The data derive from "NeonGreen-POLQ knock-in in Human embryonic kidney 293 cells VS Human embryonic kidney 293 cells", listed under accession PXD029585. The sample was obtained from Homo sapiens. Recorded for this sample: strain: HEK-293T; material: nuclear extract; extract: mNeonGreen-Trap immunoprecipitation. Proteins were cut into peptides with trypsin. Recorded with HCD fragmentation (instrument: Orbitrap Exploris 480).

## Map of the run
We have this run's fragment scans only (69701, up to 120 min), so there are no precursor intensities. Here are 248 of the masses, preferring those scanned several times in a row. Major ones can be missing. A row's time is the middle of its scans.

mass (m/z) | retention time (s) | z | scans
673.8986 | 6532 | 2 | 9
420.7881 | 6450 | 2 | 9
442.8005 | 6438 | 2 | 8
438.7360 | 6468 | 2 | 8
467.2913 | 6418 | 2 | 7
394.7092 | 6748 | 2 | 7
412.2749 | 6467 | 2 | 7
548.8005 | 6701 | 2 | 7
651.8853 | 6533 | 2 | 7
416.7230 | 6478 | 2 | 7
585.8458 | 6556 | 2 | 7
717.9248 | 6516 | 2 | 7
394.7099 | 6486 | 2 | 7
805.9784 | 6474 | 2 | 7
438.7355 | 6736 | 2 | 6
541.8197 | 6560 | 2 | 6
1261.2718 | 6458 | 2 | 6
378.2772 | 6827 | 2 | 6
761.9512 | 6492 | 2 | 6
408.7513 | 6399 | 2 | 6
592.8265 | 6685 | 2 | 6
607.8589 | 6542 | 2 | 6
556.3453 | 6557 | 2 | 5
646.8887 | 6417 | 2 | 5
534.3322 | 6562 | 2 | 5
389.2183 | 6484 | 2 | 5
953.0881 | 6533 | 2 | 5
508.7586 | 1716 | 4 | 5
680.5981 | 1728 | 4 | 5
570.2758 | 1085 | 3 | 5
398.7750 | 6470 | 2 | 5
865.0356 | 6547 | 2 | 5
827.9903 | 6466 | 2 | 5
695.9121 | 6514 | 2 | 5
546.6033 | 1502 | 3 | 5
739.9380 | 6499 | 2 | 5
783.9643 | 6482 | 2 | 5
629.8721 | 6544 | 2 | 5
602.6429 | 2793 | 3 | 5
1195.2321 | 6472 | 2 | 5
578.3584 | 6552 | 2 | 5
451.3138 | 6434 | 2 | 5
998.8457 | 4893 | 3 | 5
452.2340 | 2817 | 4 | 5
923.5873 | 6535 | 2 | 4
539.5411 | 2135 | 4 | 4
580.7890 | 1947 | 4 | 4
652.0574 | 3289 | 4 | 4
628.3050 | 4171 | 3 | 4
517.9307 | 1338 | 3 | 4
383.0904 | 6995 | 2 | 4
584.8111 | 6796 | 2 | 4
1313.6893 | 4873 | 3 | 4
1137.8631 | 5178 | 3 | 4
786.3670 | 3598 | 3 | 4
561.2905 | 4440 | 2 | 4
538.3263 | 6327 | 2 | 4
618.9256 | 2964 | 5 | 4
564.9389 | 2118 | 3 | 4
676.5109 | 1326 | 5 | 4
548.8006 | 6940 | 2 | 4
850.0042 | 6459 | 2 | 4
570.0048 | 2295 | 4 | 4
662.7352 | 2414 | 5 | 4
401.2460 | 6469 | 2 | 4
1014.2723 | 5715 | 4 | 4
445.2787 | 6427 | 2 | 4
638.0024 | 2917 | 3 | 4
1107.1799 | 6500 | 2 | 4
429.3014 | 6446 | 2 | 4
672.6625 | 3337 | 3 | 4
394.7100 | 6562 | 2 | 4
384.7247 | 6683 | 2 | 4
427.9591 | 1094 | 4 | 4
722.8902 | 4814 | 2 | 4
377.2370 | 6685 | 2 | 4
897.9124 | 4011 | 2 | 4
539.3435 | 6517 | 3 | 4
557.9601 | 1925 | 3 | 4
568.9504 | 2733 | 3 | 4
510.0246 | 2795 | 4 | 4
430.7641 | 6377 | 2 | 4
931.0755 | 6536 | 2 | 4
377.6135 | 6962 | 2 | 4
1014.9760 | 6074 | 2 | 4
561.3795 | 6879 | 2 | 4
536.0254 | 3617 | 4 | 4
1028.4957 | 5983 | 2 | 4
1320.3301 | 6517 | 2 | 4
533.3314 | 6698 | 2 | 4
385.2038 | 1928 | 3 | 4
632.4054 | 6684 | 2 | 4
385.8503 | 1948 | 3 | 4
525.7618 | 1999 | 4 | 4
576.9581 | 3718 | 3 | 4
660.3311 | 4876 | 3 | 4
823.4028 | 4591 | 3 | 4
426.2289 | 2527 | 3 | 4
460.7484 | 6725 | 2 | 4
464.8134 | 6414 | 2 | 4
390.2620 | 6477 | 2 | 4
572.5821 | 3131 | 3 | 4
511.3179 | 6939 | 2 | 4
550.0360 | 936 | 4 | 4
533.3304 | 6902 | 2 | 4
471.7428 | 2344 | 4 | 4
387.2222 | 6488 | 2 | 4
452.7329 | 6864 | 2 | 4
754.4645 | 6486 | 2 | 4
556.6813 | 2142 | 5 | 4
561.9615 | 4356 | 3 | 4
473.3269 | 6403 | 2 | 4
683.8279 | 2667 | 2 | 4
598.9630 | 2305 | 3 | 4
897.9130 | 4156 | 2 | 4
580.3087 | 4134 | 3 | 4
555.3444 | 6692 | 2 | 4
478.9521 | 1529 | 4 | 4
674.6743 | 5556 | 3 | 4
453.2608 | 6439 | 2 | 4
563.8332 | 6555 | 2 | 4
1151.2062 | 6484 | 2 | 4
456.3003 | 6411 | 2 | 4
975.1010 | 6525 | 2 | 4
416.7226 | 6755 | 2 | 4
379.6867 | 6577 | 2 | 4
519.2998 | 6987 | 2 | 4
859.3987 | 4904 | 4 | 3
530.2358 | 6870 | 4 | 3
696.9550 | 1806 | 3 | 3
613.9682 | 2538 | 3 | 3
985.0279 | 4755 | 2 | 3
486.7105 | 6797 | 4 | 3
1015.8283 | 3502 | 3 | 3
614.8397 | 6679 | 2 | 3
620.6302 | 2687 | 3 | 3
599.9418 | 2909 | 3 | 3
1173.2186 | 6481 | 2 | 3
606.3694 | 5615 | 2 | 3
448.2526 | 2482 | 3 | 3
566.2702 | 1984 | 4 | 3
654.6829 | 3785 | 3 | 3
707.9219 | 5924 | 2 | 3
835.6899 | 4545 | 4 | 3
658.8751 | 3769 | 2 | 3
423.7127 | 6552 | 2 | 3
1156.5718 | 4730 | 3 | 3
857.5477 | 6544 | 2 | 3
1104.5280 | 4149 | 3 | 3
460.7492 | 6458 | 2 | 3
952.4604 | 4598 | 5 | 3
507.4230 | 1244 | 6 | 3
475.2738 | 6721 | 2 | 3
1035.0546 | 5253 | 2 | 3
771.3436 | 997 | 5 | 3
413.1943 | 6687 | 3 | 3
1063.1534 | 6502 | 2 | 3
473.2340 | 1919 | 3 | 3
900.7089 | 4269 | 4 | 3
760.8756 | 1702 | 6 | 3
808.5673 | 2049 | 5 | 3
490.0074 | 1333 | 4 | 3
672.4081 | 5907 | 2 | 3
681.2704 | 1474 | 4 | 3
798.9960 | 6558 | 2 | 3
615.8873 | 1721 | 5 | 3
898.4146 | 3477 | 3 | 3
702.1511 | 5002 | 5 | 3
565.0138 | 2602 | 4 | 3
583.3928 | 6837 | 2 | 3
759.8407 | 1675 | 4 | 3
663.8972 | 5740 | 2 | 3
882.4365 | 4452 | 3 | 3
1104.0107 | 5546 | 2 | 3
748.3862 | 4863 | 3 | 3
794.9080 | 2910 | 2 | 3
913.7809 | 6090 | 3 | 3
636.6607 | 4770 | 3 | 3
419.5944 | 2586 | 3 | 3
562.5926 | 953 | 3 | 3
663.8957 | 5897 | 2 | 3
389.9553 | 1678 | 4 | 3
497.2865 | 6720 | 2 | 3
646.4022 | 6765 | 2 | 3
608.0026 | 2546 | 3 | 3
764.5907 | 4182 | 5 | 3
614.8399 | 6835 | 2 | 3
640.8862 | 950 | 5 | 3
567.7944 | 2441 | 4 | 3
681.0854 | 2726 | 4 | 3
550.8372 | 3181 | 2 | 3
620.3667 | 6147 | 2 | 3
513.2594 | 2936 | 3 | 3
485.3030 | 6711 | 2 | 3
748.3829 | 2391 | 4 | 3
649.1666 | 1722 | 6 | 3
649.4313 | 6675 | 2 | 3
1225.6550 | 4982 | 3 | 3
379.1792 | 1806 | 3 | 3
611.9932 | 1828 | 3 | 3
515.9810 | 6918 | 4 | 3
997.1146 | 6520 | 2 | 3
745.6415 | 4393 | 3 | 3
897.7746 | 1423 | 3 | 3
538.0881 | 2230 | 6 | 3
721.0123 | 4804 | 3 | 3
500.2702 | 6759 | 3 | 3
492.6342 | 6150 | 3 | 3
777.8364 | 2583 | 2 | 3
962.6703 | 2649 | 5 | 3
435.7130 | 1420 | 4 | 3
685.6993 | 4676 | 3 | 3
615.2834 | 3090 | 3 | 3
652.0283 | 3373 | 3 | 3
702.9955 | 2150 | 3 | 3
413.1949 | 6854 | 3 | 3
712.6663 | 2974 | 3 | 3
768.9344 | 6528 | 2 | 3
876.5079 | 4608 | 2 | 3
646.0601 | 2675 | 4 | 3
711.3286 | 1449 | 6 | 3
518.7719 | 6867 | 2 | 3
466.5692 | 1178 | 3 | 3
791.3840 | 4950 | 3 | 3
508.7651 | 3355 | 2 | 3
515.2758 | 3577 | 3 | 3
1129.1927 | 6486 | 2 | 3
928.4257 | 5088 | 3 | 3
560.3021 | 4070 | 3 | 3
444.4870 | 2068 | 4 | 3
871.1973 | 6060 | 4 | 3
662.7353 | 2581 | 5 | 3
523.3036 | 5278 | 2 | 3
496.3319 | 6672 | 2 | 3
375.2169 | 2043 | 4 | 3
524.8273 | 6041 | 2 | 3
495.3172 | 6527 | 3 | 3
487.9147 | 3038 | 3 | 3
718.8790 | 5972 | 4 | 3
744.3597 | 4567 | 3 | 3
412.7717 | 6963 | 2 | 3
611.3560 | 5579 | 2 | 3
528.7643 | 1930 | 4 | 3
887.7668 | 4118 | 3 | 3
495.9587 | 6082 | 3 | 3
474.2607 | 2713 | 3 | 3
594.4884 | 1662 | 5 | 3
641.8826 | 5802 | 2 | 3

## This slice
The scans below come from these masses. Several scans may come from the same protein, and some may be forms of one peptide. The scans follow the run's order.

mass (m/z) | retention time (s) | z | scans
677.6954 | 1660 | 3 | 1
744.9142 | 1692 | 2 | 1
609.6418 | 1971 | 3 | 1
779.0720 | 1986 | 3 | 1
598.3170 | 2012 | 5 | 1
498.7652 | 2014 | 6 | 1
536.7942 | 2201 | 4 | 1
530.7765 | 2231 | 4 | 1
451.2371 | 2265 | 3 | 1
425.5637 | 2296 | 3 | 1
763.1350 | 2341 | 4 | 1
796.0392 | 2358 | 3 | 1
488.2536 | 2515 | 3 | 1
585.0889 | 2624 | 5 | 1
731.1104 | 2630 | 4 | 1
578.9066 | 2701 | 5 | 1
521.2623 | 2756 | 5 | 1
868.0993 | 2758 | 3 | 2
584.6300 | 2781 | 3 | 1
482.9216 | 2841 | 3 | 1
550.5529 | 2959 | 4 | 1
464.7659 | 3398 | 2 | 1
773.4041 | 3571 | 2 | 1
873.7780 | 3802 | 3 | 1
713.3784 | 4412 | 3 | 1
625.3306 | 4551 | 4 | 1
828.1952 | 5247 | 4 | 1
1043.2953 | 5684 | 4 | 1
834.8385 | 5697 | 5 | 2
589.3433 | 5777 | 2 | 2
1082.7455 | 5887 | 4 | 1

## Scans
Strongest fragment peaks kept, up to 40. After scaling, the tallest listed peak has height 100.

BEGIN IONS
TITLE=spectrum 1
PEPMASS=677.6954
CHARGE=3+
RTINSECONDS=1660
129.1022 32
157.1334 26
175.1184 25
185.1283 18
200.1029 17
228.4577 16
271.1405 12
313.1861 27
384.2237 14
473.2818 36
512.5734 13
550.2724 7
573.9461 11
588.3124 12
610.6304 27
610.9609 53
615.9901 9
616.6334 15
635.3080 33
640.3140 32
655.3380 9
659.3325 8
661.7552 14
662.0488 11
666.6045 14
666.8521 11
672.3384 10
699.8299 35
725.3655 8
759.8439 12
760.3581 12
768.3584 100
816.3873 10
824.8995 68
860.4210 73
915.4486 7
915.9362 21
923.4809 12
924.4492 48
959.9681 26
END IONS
Call: GKPGFQGQSSSQAQQVIKR
Reliability: tentative
Source protein: Zinc finger and BTB domain-containing protein 21 (ZBTB21, Q9ULJ3), if the peptide is right
Assignments: 175.1184 -> y1, 923.4809 -> y17^2+, 672.3384 -> b7, 615.9901 -> y17^3+
Probable second peptide in the scan: LAQALHEMREQHDAQVR [z=3] - 185.1283 -> b2, 313.1861 -> b3, 384.2237 -> b4, 473.2818 -> y4, 588.3124 -> y5, 725.3655 -> y6

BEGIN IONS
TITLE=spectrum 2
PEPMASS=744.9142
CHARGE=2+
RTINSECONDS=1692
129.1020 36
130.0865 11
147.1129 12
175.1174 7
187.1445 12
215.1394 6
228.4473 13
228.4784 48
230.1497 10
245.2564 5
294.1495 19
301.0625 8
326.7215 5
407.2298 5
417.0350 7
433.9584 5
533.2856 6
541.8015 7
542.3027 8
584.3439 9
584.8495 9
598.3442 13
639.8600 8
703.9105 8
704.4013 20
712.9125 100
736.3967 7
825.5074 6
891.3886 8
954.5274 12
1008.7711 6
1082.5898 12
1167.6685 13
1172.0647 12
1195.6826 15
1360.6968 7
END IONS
Call: KAVQRLEEQLM[+15.9949]K
Reliability: good
Source protein: DNA topoisomerase 1 (TOP1, P11387)
Assignments: 712.9125 -> p-CH4SO^2+, 129.1020 -> y1-H2O, 294.1495 -> y2, 1195.6826 -> b10, 598.3442 -> b10^2+, 1082.5898 -> b9, 954.5274 -> b8, 147.1129 -> y1, 130.0865 -> y1-NH3, 230.1497 -> y2-CH4SO, 542.3027 -> b9^2+ iso1, 541.8015 -> b9^2+, 736.3967 -> p-NH3^2+, 825.5074 -> b7, 533.2856 -> b9-NH3^2+, 407.2298 -> y3

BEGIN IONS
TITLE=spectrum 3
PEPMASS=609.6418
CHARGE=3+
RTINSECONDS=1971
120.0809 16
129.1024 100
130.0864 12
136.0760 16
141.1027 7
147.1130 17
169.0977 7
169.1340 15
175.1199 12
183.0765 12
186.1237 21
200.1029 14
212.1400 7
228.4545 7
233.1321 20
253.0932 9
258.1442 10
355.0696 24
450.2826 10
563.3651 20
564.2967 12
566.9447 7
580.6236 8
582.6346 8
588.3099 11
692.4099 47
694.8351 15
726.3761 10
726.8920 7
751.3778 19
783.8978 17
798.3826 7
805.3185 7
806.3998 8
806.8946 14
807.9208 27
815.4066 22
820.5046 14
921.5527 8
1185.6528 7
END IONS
Call: M[+15.9949]LDHEYTTKEIFRK
Reliability: firm
Source protein: DNA topoisomerase 1 (TOP1, P11387)
Assignments: 129.1024 -> y1-H2O, 692.4099 -> y5, 563.3651 -> y4, 233.1321 -> a2, 783.8978 -> y12^2+, 147.1130 -> y1, 136.0760 -> imm Y, 120.0809 -> imm F, 820.5046 -> y6, 130.0864 -> y1-NH3, 588.3099 -> p-CH4SO^3+, 450.2826 -> y3, 921.5527 -> y7, 1185.6528 -> y9, 805.3185 -> b6

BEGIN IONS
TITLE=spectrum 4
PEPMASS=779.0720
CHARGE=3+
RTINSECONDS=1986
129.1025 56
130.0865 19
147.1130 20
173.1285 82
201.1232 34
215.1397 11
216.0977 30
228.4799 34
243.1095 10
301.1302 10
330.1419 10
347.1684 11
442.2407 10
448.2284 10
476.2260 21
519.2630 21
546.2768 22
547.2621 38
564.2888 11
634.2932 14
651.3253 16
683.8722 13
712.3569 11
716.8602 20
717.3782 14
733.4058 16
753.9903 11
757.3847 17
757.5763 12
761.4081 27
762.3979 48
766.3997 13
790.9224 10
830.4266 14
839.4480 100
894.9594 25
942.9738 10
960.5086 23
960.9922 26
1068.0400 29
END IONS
Call: TVSQNQPDVSHTSRPSPSIAVK
Reliability: good
Source protein: Zinc finger and BTB domain-containing protein 21 (ZBTB21, Q9ULJ3)
Assignments: 839.4480 -> y16^2+, 173.1285 -> a2, 129.1025 -> y1-H2O, 201.1232 -> b2, 1068.0400 -> y20^2+, 894.9594 -> y17-NH3^2+, 960.5086 -> y18^2+, 147.1130 -> y1, 130.0865 -> y1-NH3, 733.4058 -> y14^2+, 683.8722 -> y13^2+, 442.2407 -> int TSRP, 330.1419 -> int SQN, 790.9224 -> y15^2+

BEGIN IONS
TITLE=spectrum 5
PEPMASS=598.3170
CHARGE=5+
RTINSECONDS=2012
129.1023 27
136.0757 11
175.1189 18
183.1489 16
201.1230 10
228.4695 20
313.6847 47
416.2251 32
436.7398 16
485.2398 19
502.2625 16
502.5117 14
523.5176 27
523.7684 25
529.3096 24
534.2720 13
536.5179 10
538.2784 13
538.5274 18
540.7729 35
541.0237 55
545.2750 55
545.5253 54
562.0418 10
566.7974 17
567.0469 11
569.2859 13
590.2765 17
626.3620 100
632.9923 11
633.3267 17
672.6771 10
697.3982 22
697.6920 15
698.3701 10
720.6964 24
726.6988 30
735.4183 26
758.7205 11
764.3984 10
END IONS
Call: VPREPGVHTGSSRPPAPSSHGSLAPLGPSR
Reliability: good
Source protein: PHD and RING finger domain-containing protein 1 (PHRF1, Q9P1Y6)
Assignments: 626.3620 -> y6, 313.6847 -> y6^2+, 416.2251 -> y4, 726.6988 -> b22^3+, 735.4183 -> b7, 529.3096 -> y5, 697.3982 -> y7, 175.1189 -> y1, 633.3267 -> b19^3+ iso1, 436.7398 -> b8^2+, 697.6920 -> b21^3+, 632.9923 -> b19^3+, 764.3984 -> b23^3+

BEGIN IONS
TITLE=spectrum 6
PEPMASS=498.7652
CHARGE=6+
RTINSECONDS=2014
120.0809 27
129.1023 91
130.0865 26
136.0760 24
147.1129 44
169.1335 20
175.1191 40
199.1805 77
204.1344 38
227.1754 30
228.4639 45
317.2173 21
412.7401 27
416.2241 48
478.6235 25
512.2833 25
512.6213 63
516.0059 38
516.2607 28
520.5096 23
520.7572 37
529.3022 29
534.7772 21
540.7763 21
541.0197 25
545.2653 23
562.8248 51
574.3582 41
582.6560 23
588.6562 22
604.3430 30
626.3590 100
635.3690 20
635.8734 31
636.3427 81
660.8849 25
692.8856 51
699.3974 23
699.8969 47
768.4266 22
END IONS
Same neutral mass as scan 5, at another charge and at about the same time. Shared peaks include scan 5's y1, y4, y5 and y6.
Call: VPREPGVHTGSSRPPAPSSHGSLAPLGPSR
Reliability: tentative
Source protein: PHD and RING finger domain-containing protein 1 (PHRF1, Q9P1Y6), if the peptide is right
Assignments: 626.3590 -> y6, 636.3427 -> b6, 416.2241 -> y4, 175.1191 -> y1, 529.3022 -> y5, 512.2833 -> y5-NH3, 169.1335 -> a2

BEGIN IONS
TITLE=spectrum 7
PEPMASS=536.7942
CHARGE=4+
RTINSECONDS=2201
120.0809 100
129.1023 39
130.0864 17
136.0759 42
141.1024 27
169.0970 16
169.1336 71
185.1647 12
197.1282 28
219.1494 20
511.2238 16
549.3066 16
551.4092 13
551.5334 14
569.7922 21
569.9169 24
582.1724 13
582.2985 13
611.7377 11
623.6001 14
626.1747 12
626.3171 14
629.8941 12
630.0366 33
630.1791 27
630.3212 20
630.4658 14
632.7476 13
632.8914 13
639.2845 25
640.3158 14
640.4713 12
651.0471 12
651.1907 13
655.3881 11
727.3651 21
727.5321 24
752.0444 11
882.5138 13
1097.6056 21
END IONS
Call: SHSAQQPVLVSQTLDIHKR
Reliability: good
Source protein: Zinc finger transcription factor Trps1 (TRPS1, Q9UHF7)
Assignments: 639.2845 -> b6, 1097.6056 -> y9, 511.2238 -> b5, 549.3066 -> y9^2+, 882.5138 -> y7, 655.3881 -> y11^2+

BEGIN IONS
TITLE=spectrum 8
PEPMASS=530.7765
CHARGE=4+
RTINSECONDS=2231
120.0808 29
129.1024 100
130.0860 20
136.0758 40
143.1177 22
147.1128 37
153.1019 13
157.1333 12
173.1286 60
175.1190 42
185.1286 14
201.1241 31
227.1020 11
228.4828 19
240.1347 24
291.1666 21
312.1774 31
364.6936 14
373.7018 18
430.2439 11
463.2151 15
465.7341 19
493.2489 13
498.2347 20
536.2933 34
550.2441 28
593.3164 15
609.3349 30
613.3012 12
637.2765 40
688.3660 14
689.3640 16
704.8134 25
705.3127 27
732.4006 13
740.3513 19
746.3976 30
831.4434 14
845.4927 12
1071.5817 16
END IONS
Call: QHGAVQSGGLNPELNDKLSR
Reliability: good
Source protein: Zinc finger transcription factor Trps1 (TRPS1, Q9UHF7)
Assignments: 175.1190 -> y1, 536.2933 -> y9^2+, 1071.5817 -> y9, 593.3164 -> y10^2+, 732.4006 -> y6, 493.2489 -> b5, 845.4927 -> y7

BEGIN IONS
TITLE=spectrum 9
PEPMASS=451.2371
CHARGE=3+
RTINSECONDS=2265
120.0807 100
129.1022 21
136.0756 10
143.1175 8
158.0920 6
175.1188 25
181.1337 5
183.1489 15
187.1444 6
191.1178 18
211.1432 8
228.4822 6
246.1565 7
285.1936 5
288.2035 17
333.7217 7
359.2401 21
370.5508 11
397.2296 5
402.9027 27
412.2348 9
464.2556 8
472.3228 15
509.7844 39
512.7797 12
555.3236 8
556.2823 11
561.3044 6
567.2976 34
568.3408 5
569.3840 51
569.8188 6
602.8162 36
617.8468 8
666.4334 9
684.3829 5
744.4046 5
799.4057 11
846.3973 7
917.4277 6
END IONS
Call: FADGSIRTSELR
Reliability: good
Source protein: Succinate dehydrogenase [ubiquinone] flavoprotein subunit, mitochondrial (SDHA, P31040)
Assignments: 120.0807 -> imm F, 509.7844 -> y9^2+, 602.8162 -> y11^2+, 567.2976 -> y10^2+, 175.1188 -> y1, 191.1178 -> a2, 288.2035 -> y2, 158.0920 -> y1-NH3, 744.4046 -> y6-NH3
Probable second peptide in the scan: GLRNDKDKPLPPLLAR [z=4] - 246.1565 -> y2, 359.2401 -> y3, 472.3228 -> y4, 556.2823 -> b5, 799.4057 -> b7

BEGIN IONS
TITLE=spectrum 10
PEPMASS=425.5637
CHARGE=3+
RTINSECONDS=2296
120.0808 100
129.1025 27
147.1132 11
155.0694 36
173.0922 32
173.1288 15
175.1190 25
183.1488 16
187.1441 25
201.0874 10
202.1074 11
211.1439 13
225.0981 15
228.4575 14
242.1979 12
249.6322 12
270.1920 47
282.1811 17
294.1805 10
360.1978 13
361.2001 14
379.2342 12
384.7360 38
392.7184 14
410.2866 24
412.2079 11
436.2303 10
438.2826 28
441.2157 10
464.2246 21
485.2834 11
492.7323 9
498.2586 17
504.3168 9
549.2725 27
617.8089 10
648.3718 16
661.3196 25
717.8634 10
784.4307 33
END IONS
Call: RGSYLTVHWR
Reliability: good
Source protein: Zinc finger protein 624 (ZNF624, Q9P2J8)
Assignments: 175.1190 -> y1, 464.2246 -> b4, 498.2586 -> y3, 361.2001 -> y2, 249.6322 -> y3^2+, 436.2303 -> a4

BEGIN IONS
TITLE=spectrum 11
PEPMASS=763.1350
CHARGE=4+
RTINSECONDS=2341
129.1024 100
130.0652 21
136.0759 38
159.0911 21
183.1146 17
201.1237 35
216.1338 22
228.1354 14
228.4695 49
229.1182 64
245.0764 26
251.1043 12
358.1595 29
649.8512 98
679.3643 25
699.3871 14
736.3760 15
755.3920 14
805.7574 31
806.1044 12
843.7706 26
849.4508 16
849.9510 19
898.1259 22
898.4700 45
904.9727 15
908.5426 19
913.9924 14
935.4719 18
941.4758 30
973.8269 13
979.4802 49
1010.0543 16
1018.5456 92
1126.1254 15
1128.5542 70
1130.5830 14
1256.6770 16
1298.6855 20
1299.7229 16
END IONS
Call: IDEYDYSKPIQGQQKKPFEEHWRK
Reliability: good
Source protein: Succinate dehydrogenase [ubiquinone] flavoprotein subunit, mitochondrial (SDHA, P31040)
Assignments: 129.1024 -> y1-H2O, 1018.5456 -> y16^2+, 1128.5542 -> y8, 229.1182 -> b2, 979.4802 -> y23^3+, 136.0759 -> imm Y, 201.1237 -> a2, 358.1595 -> b3, 843.7706 -> y20^3+, 245.0764 -> int DE, 679.3643 -> y16^3+, 898.1259 -> y21^3+, 216.1338 -> int SK, 159.0911 -> imm W, 849.9510 -> y13^2+ iso1, 849.4508 -> y13^2+, 904.9727 -> y14-NH3^2+, 755.3920 -> y5, 251.1043 -> int YS

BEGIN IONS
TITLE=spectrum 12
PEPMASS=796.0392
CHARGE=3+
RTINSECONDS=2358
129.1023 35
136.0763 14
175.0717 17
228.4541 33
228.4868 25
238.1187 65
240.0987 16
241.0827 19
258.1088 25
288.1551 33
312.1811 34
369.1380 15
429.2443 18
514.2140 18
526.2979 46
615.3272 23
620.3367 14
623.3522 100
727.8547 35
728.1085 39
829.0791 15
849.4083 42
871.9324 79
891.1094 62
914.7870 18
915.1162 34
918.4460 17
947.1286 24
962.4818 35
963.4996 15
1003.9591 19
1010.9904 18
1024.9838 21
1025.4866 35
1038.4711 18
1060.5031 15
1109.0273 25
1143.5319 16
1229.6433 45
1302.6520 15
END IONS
Call: QEEQEPTGEEPAVLGGDKESTR
Reliability: good
Source protein: DNA oxidative demethylase ALKBH2 (ALKBH2, Q6NS38)
Assignments: 871.9324 -> y17^2+, 1229.6433 -> y12, 849.4083 -> y8, 962.4818 -> y9, 258.1088 -> b2, 615.3272 -> y12^2+, 241.0827 -> b2-NH3, 514.2140 -> int PTGEE, 240.0987 -> b2-H2O, 369.1380 -> b3-H2O, 620.3367 -> y5

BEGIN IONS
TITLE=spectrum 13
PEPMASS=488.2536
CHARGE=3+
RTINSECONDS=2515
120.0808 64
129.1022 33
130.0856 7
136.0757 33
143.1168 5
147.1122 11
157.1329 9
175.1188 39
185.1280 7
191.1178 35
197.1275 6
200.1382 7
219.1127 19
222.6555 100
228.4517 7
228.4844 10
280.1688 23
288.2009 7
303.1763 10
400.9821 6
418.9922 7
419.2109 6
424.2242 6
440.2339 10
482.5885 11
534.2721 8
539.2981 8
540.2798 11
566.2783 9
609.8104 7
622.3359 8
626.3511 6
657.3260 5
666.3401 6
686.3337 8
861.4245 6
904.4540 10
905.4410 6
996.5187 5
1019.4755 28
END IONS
Call: AFIASSSLM[+15.9949]VHQR
Reliability: firm
Source protein: Zinc finger protein 624 (ZNF624, Q9P2J8)
Assignments: 120.0808 -> imm F, 175.1188 -> y1, 191.1178 -> a2, 219.1127 -> b2, 303.1763 -> y2, 440.2339 -> y3, 566.2783 -> y10^2+, 622.3359 -> y5-CH4SO, 539.2981 -> y4, 686.3337 -> y5, 996.5187 -> y9-CH4SO

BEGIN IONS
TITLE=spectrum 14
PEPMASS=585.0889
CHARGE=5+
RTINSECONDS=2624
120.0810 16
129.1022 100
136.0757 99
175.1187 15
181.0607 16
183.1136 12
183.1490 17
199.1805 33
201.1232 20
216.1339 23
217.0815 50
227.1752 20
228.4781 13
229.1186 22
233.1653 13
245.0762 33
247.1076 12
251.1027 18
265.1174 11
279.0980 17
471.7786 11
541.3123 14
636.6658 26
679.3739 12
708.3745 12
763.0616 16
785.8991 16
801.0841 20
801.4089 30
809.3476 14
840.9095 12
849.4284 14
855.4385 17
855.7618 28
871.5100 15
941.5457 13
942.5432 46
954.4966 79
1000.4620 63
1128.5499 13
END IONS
Against scan 11, the neutral mass is about 128.10 Da lighter. Recurring here: that scan's b2. Shifted by that mass, divided by the ion's charge: that scan's y8 to 1000.4620 (y7 here), y16^2+ to 954.4966 (y15^2+ here), y16^3+ to 636.6658 (y15^3+ here).
Call: IDEYDYSKPIQGQQKKPFEEHWR
Reliability: good
Source protein: Succinate dehydrogenase [ubiquinone] flavoprotein subunit, mitochondrial (SDHA, P31040)
Assignments: 136.0757 -> imm Y, 954.4966 -> y15^2+, 1000.4620 -> y7, 217.0815 -> int DE-CO, 245.0762 -> int DE, 636.6658 -> y15^3+, 216.1339 -> int SK, 229.1186 -> b2, 201.1232 -> a2, 251.1027 -> int YS, 279.0980 -> int YD, 120.0810 -> imm F, 175.1187 -> y1, 849.4284 -> y13^2+, 1128.5499 -> y8, 708.3745 -> y17^3+, 840.9095 -> y13-NH3^2+, 679.3739 -> y16^3+

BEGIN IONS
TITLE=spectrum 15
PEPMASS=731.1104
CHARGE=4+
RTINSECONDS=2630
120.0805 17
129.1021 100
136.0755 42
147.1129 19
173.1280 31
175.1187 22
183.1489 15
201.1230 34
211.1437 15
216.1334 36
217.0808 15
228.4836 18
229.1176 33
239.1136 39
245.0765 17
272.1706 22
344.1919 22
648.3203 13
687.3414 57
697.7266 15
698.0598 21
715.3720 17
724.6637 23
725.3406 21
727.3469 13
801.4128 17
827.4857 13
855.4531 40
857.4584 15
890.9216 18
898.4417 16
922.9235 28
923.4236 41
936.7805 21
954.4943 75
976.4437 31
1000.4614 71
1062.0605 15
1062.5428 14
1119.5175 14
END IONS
The same neutral mass as scan 14, in a different charge state and at about the same time. Shared peaks include scan 14's b2, y1, y7 and y15^2+.
Call: IDEYDYSKPIQGQQKKPFEEHWR
Reliability: good
Source protein: Succinate dehydrogenase [ubiquinone] flavoprotein subunit, mitochondrial (SDHA, P31040)
Assignments: 954.4943 -> y15^2+, 1000.4614 -> y7, 136.0755 -> imm Y, 201.1230 -> a2, 229.1176 -> b2, 175.1187 -> y1, 936.7805 -> y22^3+, 120.0805 -> imm F, 898.4417 -> y21^3+, 1062.0605 -> y17^2+

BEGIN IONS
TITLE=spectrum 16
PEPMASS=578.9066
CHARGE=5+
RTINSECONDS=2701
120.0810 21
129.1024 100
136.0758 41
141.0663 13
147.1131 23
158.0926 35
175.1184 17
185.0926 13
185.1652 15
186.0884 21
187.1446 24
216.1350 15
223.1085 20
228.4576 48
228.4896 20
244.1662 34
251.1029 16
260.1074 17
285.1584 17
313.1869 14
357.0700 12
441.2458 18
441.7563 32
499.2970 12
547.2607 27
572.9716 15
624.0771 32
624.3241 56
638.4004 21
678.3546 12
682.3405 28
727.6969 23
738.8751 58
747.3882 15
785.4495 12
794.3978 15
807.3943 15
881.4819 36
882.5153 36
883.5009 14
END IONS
Call: NAVLPSKPLQDREAMDDKPGVSGQLPK
Reliability: good
Source protein: Zinc finger and BTB domain-containing protein 21 (ZBTB21, Q9ULJ3)
Assignments: 129.1024 -> y1-H2O, 882.5153 -> y9, 158.0926 -> a2, 244.1662 -> y2, 441.7563 -> y9^2+, 147.1131 -> y1, 727.6969 -> y20^3+, 186.0884 -> b2, 285.1584 -> b3, 313.1869 -> int PSK, 785.4495 -> y8

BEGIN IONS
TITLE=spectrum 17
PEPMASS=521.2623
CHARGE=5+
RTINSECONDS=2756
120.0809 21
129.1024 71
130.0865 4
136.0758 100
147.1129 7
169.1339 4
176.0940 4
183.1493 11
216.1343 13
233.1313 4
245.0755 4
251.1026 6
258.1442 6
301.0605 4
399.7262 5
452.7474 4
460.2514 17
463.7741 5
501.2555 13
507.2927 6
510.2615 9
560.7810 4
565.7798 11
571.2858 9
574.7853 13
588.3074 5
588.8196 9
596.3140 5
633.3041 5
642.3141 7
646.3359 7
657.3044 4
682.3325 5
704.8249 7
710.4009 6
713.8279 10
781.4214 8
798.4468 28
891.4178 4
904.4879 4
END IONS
Call: EDYKVRIDEYDYSKPIQGQQK
Reliability: firm
Source protein: Succinate dehydrogenase [ubiquinone] flavoprotein subunit, mitochondrial (SDHA, P31040)
Assignments: 136.0758 -> imm Y, 129.1024 -> y1-H2O, 798.4468 -> y7, 460.2514 -> y4, 574.7853 -> b9^2+, 501.2555 -> b8-H2O^2+, 216.1343 -> int SK, 565.7798 -> b9-H2O^2+, 713.8279 -> b11^2+, 571.2858 -> y5-NH3, 510.2615 -> b8^2+, 588.8196 -> y10^2+, 781.4214 -> y7-NH3, 704.8249 -> b11-H2O^2+, 147.1129 -> y1, 646.3359 -> y11^2+, 258.1442 -> y2-NH3, 507.2927 -> y9^2+, 251.1026 -> int YS, 399.7262 -> y7^2+, 463.7741 -> y8^2+, 588.3074 -> y5, 245.0755 -> b2, 452.7474 -> b7^2+, 130.0865 -> y1-NH3, 904.4879 -> b7

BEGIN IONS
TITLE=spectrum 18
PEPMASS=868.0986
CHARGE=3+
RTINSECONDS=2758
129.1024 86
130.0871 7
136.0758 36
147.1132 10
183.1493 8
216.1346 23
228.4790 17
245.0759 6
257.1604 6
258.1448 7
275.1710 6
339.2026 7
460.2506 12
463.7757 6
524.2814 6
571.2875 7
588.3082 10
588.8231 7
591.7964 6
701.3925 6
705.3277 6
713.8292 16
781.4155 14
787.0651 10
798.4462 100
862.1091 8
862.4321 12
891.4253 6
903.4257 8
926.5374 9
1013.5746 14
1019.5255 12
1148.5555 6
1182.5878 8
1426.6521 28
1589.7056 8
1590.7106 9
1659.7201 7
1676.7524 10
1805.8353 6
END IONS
The same neutral mass as scan 17, in a different charge state and at about the same time. Recurring here: that scan's b2, b11^2+, y1, y4, y5, y7, y8^2+ and y10^2+.
Call: EDYKVRIDEYDYSKPIQGQQK
Reliability: firm
Source protein: Succinate dehydrogenase [ubiquinone] flavoprotein subunit, mitochondrial (SDHA, P31040)
Assignments: 798.4462 -> y7, 129.1024 -> y1-H2O, 136.0758 -> imm Y, 1426.6521 -> b11, 216.1346 -> int SK, 713.8292 -> b11^2+, 781.4155 -> y7-NH3, 1013.5746 -> y9, 460.2506 -> y4, 1019.5255 -> b8, 862.4321 -> p-NH3^3+, 588.3082 -> y5, 1676.7524 -> b13, 147.1132 -> y1, 926.5374 -> y8, 1590.7106 -> b12 iso1, 1589.7056 -> b12, 1659.7201 -> b13-NH3, 588.8231 -> y10^2+, 258.1448 -> y2-NH3, 130.0871 -> y1-NH3, 571.2875 -> y5-NH3, 339.2026 -> int PIQ, 275.1710 -> y2, 1148.5555 -> b9, 245.0759 -> b2, 524.2814 -> int PIQGQ, 701.3925 -> y6, 257.1604 -> y2-H2O, 463.7757 -> y8^2+

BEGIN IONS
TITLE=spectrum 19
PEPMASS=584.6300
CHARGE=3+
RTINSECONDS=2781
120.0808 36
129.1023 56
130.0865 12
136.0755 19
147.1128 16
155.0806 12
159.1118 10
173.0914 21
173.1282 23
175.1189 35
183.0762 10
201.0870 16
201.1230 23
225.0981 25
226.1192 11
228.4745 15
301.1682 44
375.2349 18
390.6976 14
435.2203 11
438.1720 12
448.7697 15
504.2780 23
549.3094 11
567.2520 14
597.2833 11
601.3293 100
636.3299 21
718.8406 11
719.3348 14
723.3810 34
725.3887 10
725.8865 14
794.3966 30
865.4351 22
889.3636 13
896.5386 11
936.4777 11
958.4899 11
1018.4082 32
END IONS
Call: VTVGDAATTAAASSSSVTR
Reliability: good
Source protein: Zinc finger and BTB domain-containing protein 21 (ZBTB21, Q9ULJ3)
Assignments: 175.1189 -> y1, 794.3966 -> y8, 201.1230 -> b2, 173.1282 -> a2, 865.4351 -> y9, 636.3299 -> y6, 375.2349 -> y3, 958.4899 -> b11, 936.4777 -> y10

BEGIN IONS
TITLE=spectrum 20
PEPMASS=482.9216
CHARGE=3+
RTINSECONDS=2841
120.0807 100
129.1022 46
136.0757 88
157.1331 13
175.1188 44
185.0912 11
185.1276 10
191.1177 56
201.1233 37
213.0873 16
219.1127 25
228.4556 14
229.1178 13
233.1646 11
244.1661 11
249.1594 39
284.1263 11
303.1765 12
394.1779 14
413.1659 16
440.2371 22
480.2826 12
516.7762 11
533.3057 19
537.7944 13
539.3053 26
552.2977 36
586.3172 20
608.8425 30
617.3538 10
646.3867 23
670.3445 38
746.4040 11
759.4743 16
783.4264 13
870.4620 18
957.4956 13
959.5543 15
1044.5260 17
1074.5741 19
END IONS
Against scan 13, the neutral mass is about 16.00 Da lighter. Shared peaks include that scan's b2, y1, y2, y3 and y4. Shifted by that mass: that scan's y5 to 670.3445.
Call: AFIASSSLMVHQR
Reliability: firm
Source protein: Zinc finger protein 624 (ZNF624, Q9P2J8)
Assignments: 120.0807 -> imm F, 191.1177 -> a2, 175.1188 -> y1, 670.3445 -> y5, 539.3053 -> y4, 219.1127 -> b2, 440.2371 -> y3, 870.4620 -> y7, 1044.5260 -> y9, 783.4264 -> y6, 957.4956 -> y8, 303.1765 -> y2

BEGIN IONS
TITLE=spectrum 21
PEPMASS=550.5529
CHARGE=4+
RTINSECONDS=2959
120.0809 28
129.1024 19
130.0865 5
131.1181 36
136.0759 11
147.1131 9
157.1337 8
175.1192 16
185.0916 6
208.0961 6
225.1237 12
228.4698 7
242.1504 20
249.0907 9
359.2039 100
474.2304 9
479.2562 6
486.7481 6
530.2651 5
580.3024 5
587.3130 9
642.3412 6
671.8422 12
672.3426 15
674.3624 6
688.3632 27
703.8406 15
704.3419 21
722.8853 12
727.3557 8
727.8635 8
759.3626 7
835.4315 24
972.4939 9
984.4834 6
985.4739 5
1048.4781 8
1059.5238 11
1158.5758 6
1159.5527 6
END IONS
Call: LSTKDPLPTIASREEIEATK
Reliability: tentative
Source protein: Large ribosomal subunit protein mL37 (MRPL37, Q9BZE1), if the peptide is right
Assignments: 129.1024 -> y1-H2O, 722.8853 -> y13^2+, 147.1131 -> y1, 479.2562 -> y8-H2O^2+, 642.3412 -> b6, 674.3624 -> y12^2+, 130.0865 -> y1-NH3

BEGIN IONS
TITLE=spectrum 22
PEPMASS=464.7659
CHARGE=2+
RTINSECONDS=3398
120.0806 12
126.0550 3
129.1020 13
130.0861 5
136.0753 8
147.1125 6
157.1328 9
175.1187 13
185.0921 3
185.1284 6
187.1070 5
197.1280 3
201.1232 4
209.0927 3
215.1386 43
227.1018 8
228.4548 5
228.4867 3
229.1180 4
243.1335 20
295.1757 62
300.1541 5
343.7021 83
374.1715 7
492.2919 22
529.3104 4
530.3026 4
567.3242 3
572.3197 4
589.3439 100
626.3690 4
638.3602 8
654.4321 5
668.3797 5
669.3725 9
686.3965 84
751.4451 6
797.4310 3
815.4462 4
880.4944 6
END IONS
Call: IEPPGLFR
Reliability: firm
Source protein: DNA topoisomerase 1 (TOP1, P11387) (or a close relative)
Assignments: 589.3439 -> y5, 686.3965 -> y6, 343.7021 -> y6^2+, 295.1757 -> y5^2+, 215.1386 -> a2, 492.2919 -> y4, 243.1335 -> b2, 175.1187 -> y1, 120.0806 -> imm F, 669.3725 -> y6-NH3, 227.1018 -> int EP, 572.3197 -> y5-NH3, 815.4462 -> y7, 797.4310 -> y7-H2O, 209.0927 -> int EP-H2O

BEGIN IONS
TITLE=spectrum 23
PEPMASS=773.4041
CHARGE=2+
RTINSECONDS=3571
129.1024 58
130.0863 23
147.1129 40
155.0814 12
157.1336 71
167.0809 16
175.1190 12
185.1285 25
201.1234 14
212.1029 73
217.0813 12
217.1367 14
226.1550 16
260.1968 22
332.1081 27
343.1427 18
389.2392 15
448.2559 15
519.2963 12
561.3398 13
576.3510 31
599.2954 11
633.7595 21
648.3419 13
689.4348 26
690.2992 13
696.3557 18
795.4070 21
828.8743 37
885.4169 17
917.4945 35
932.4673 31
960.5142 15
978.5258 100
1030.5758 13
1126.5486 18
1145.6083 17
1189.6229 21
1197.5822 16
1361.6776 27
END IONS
Call: AISEDLSQEAILEK
Reliability: good
Source protein: Zinc finger protein 624 (ZNF624, Q9P2J8)
Assignments: 157.1336 -> a2, 129.1024 -> y1-H2O, 147.1129 -> y1, 917.4945 -> y8, 332.1081 -> int SED, 1361.6776 -> y12, 185.1285 -> b2, 130.0863 -> y1-NH3, 1145.6083 -> y10, 389.2392 -> y3, 1030.5758 -> y9
Probable second peptide in the scan: KPGPPVLSSDPNMLSNEEAGHHFEQMLK [z=4] - 226.1550 -> b2, 260.1968 -> y2, 519.2963 -> y4, 576.3510 -> b6, 648.3419 -> y5, 689.4348 -> b7, 795.4070 -> y6, 932.4673 -> y7, 978.5258 -> b10, 1126.5486 -> y9, 1189.6229 -> b12, 1197.5822 -> y10

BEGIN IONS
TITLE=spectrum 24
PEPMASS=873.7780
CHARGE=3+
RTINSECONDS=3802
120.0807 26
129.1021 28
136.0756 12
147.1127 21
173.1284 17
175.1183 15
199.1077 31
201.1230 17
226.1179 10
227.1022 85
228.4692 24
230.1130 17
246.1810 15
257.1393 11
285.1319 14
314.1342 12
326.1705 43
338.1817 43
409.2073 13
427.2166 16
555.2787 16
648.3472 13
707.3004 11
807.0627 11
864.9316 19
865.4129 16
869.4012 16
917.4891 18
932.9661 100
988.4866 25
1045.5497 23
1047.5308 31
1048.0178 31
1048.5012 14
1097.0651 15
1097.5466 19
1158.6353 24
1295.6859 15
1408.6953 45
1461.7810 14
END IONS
Call: LSPEVTQPDEDLHLQAEETQLVK
Reliability: good
Source protein: Zinc finger protein 624 (ZNF624, Q9P2J8)
Assignments: 932.9661 -> y16^2+, 326.1705 -> int PEV, 1047.5308 -> y18^2+, 129.1021 -> y1-H2O, 988.4866 -> y17-NH3^2+, 1158.6353 -> y10, 1045.5497 -> y9, 147.1127 -> y1, 917.4891 -> y8, 173.1284 -> a2, 201.1230 -> b2, 427.2166 -> b4, 555.2787 -> int PEVTQ, 1295.6859 -> y11, 246.1810 -> y2, 1097.0651 -> y19^2+, 409.2073 -> b4-H2O, 648.3472 -> y11^2+, 314.1342 -> int SPE, 707.3004 -> int PDEDLH

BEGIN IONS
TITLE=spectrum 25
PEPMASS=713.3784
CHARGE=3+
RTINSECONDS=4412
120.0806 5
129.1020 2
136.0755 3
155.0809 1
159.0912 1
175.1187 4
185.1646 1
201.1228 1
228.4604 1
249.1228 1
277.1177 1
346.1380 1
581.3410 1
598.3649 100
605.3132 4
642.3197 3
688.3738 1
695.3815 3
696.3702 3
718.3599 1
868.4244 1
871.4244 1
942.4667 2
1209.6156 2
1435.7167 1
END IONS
Call: FESILIPEPGIATEELHSR
Reliability: good
Source protein: Zinc finger protein 624 (ZNF624, Q9P2J8)
Assignments: 120.0806 -> imm F, 605.3132 -> y11^2+, 175.1187 -> y1, 1209.6156 -> y11, 942.4667 -> y8, 1435.7167 -> y13, 871.4244 -> y7, 718.3599 -> y13^2+, 346.1380 -> b3-H2O, 249.1228 -> a2, 277.1177 -> b2

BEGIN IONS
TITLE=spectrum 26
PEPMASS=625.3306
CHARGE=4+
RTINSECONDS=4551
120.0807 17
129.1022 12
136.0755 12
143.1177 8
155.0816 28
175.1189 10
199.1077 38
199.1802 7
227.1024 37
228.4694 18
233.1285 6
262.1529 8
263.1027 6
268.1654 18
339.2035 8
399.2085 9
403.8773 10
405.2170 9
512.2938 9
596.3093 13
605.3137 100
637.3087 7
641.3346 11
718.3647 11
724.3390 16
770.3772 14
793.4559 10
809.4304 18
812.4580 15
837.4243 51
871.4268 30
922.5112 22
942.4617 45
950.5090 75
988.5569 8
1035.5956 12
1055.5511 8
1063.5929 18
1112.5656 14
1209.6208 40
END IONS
Against scan 25, the neutral mass is about 360.18 Da heavier. Recurring here: that scan's y1, y7, y8, y11, y11^2+ and y13^2+. Moved by the same mass: that scan's b2 to 637.3087 (b5 here).
Call: GFRFESILIPEPGIATEELHSR
Reliability: firm
Source protein: Zinc finger protein 624 (ZNF624, Q9P2J8)
Assignments: 605.3137 -> y11^2+, 950.5090 -> b8, 837.4243 -> b7, 942.4617 -> y8, 1209.6208 -> y11, 199.1077 -> int PE-CO, 227.1024 -> int PE, 871.4268 -> y7, 155.0816 -> int PG, 922.5112 -> a8, 1063.5929 -> b9, 268.1654 -> int PGI, 809.4304 -> a7, 120.0807 -> imm F, 724.3390 -> b6, 1112.5656 -> y10, 770.3772 -> y6, 596.3093 -> y11-H2O^2+, 1035.5956 -> a9, 641.3346 -> y5, 718.3647 -> y13^2+, 175.1189 -> y1, 403.8773 -> y11^3+, 512.2938 -> y4, 399.2085 -> y3, 339.2035 -> int PGIA, 1055.5511 -> y9, 262.1529 -> y2, 637.3087 -> b5

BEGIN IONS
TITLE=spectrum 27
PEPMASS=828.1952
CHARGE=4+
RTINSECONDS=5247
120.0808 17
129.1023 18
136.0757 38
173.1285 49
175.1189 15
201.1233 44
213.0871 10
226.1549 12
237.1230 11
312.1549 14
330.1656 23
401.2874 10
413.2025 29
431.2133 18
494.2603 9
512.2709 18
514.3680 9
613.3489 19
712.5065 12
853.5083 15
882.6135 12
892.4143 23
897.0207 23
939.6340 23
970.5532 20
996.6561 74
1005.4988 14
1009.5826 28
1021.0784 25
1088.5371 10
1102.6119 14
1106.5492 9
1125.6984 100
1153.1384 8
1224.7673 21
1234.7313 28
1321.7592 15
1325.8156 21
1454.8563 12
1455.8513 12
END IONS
Call: KQATYGDAGLTYTFSGLTLSPKPWIPVLER
Reliability: good
Source protein: DNA oxidative demethylase ALKBH2 (ALKBH2, Q6NS38)
Assignments: 136.0757 -> imm Y, 1009.5826 -> y8, 1234.7313 -> y10, 1021.0784 -> y18^2+, 892.4143 -> b9, 897.0207 -> y16^2+, 970.5532 -> y17^2+, 120.0808 -> b2-H2O^2+, 175.1189 -> y1, 853.5083 -> y15^2+, 1321.7592 -> y11, 1102.6119 -> y19^2+, 1005.4988 -> b10, 1088.5371 -> b11-H2O, 1106.5492 -> b11, 1153.1384 -> y20^2+
Probable second peptide in the scan: TVETVEGGGLVVILLR [z=2] - 201.1233 -> b2, 330.1656 -> b3, 401.2874 -> y3, 431.2133 -> b4, 514.3680 -> y4, 712.5065 -> y6, 882.6135 -> y8, 939.6340 -> y9, 996.6561 -> y10, 1125.6984 -> y11, 1224.7673 -> y12, 1325.8156 -> y13, 1454.8563 -> y14

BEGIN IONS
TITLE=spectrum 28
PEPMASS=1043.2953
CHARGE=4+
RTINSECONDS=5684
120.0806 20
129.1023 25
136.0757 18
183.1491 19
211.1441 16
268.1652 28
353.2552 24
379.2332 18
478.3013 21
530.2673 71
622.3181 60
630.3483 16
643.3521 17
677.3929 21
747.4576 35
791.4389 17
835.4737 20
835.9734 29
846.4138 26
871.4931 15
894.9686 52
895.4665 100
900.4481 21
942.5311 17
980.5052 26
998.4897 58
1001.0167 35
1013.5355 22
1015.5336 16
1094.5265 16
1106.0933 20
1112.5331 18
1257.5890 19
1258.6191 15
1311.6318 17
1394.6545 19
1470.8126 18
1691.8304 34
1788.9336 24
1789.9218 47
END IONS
Call: LPGISETAMIFAGVDVTKEPIPVLPTVHYNMGGIPTNYK
Reliability: good
Source protein: Succinate dehydrogenase [ubiquinone] flavoprotein subunit, mitochondrial (SDHA, P31040)
Assignments: 622.3181 -> y5, 1001.0167 -> y18^2+, 1691.8304 -> y15, 268.1652 -> b3, 846.4138 -> y15^2+, 129.1023 -> y1-H2O, 1013.5355 -> b10, 900.4481 -> b9, 1106.0933 -> y20^2+, 120.0806 -> imm F, 1394.6545 -> y12, 1257.5890 -> y11, 183.1491 -> a2, 136.0757 -> imm Y, 211.1441 -> b2, 1094.5265 -> y10

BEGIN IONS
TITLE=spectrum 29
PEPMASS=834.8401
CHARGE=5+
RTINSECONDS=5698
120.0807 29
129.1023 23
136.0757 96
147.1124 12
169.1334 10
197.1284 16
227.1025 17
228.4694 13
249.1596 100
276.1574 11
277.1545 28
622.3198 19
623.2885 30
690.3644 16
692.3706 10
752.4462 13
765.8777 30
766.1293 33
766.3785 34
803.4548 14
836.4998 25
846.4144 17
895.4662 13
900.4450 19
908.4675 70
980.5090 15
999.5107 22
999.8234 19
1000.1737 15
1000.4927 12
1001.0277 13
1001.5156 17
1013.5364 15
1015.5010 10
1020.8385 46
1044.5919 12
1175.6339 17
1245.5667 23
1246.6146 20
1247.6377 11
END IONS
Same neutral mass as scan 28, at another charge and at about the same time. Shared peaks include scan 28's b9, b10, y5, y15^2+ and y18^2+.
Call: LPGISETAMIFAGVDVTKEPIPVLPTVHYNMGGIPTNYK
Reliability: tentative
Source protein: Succinate dehydrogenase [ubiquinone] flavoprotein subunit, mitochondrial (SDHA, P31040), if the peptide is right
Assignments: 136.0757 -> imm Y, 120.0807 -> imm F, 129.1023 -> y1-H2O, 900.4450 -> b9, 622.3198 -> y5, 846.4144 -> y15^2+, 980.5090 -> b19^2+, 1013.5364 -> b10, 1001.0277 -> y18^2+, 147.1124 -> y1
Probable second peptide in the scan: YLPELM[+15.9949]AEKDSLDPSFTHAMQLLTAEIEK [z=4] - 276.1574 -> y2, 277.1545 -> b2, 690.3644 -> y6, 803.4548 -> y7, 1044.5919 -> y9, 1175.6339 -> y10

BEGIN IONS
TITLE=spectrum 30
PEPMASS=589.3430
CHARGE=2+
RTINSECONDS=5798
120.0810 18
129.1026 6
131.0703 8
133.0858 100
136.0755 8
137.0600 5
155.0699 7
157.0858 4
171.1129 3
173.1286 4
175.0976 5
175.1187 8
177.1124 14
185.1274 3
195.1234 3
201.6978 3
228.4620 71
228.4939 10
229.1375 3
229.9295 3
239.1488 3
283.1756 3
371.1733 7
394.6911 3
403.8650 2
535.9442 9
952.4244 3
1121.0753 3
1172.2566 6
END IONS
Call: no confident match

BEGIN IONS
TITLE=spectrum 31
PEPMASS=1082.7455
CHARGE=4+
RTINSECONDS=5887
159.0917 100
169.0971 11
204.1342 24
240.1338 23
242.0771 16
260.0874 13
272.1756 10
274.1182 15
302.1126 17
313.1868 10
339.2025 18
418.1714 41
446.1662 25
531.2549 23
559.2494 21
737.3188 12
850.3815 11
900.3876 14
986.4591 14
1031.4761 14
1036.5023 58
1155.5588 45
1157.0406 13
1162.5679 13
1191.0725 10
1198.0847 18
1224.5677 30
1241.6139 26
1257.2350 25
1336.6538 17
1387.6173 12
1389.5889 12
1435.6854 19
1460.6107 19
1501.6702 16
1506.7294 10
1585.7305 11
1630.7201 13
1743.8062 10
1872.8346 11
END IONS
Call: GSDWLGDQDAIHYMTEQAPAAVVELENYGMPFSRTEDGK
Reliability: good
Source protein: Succinate dehydrogenase [ubiquinone] flavoprotein subunit, mitochondrial (SDHA, P31040)
Assignments: 159.0917 -> imm W, 1036.5023 -> y9, 1155.5588 -> y21^2+, 418.1714 -> a4, 1224.5677 -> y11, 446.1662 -> b4, 1257.2350 -> y34^3+, 204.1342 -> y2, 240.1338 -> int APA, 531.2549 -> a5, 559.2494 -> b5, 1435.6854 -> y26^2+, 339.2025 -> int PAAV, 302.1126 -> int DW, 1501.6702 -> y13, 242.0771 -> b3-H2O, 274.1182 -> int DW-CO, 986.4591 -> y17^2+, 260.0874 -> b3, 1630.7201 -> y14, 1387.6173 -> y12, 169.0971 -> int AP, 1872.8346 -> y16, 1585.7305 -> y28^2+, 1191.0725 -> y22^2+, 1743.8062 -> y15

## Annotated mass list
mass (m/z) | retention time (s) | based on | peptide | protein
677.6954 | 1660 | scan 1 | GKPGFQGQSSSQAQQVIKR (uncertain) | ZBTB21, if the peptide is right
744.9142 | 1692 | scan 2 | KAVQRLEEQLM[+15.9949]K | TOP1
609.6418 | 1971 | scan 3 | M[+15.9949]LDHEYTTKEIFRK | TOP1
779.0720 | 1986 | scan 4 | TVSQNQPDVSHTSRPSPSIAVK | ZBTB21
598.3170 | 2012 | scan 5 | VPREPGVHTGSSRPPAPSSHGSLAPLGPSR | PHRF1
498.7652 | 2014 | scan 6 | VPREPGVHTGSSRPPAPSSHGSLAPLGPSR (uncertain) | PHRF1, if the peptide is right
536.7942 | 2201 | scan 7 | SHSAQQPVLVSQTLDIHKR | TRPS1
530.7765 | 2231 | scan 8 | QHGAVQSGGLNPELNDKLSR | TRPS1
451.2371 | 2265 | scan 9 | FADGSIRTSELR | SDHA
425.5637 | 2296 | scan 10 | RGSYLTVHWR | ZNF624
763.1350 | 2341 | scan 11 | IDEYDYSKPIQGQQKKPFEEHWRK | SDHA
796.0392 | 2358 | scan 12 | QEEQEPTGEEPAVLGGDKESTR | ALKBH2
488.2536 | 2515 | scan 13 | AFIASSSLM[+15.9949]VHQR | ZNF624
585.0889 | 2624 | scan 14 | IDEYDYSKPIQGQQKKPFEEHWR | SDHA
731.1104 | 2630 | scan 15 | IDEYDYSKPIQGQQKKPFEEHWR | SDHA
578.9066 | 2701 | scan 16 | NAVLPSKPLQDREAMDDKPGVSGQLPK | ZBTB21
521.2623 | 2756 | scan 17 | EDYKVRIDEYDYSKPIQGQQK | SDHA
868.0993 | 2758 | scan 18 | EDYKVRIDEYDYSKPIQGQQK | SDHA
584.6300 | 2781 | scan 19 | VTVGDAATTAAASSSSVTR | ZBTB21
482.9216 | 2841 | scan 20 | AFIASSSLMVHQR | ZNF624
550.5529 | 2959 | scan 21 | LSTKDPLPTIASREEIEATK (uncertain) | MRPL37, if the peptide is right
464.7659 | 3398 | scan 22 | IEPPGLFR | TOP1 (or a close relative)
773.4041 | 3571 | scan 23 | AISEDLSQEAILEK | ZNF624
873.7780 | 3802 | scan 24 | LSPEVTQPDEDLHLQAEETQLVK | ZNF624
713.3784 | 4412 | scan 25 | FESILIPEPGIATEELHSR | ZNF624
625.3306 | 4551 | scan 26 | GFRFESILIPEPGIATEELHSR | ZNF624
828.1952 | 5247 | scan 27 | KQATYGDAGLTYTFSGLTLSPKPWIPVLER | ALKBH2
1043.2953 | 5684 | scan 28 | LPGISETAMIFAGVDVTKEPIPVLPTVHYNMGGIPTNYK | SDHA
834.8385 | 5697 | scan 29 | LPGISETAMIFAGVDVTKEPIPVLPTVHYNMGGIPTNYK (uncertain) | SDHA, if the peptide is right
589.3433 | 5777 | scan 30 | no label | -
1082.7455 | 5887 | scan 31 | GSDWLGDQDAIHYMTEQAPAAVVELENYGMPFSRTEDGK | SDHA

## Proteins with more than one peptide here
- Scans 2, 3 and 22: 3 peptides of DNA topoisomerase 1 (TOP1, P11387). These scans cover residues 263-276, 355-362 and 689-700 of its 765 residues. 1 of the peptides could also come from a close relative.
- Scans 4, 16 and 19: 3 peptides of Zinc finger and BTB domain-containing protein 21 (ZBTB21, Q9ULJ3). These scans cover residues 162-183, 238-264 and 446-464 of its 1066 residues. Scan 1 may belong here too.
- Scans 7 and 8: 2 peptides of Zinc finger transcription factor Trps1 (TRPS1, Q9UHF7). These scans cover residues 458-477 and 1013-1031 of its 1281 residues.
- Scans 9, 11, 14, 15, 17, 18, 28 and 31: 6 peptides of Succinate dehydrogenase [ubiquinone] flavoprotein subunit, mitochondrial (SDHA, P31040). These scans cover residues 129-167, 380-418, 501-512 and 595-624 of its 664 residues. Scan 29 may belong here too.
- Scans 10, 13, 20, 23, 24, 25 and 26: 6 peptides of Zinc finger protein 624 (ZNF624, Q9P2J8). These scans cover residues 29-51, 141-154, 202-223, 340-352 and 763-772 of its 865 residues.
- Scans 12 and 27: 2 peptides of DNA oxidative demethylase ALKBH2 (ALKBH2, Q6NS38). These scans cover residues 17-38 and 111-140 of its 261 residues.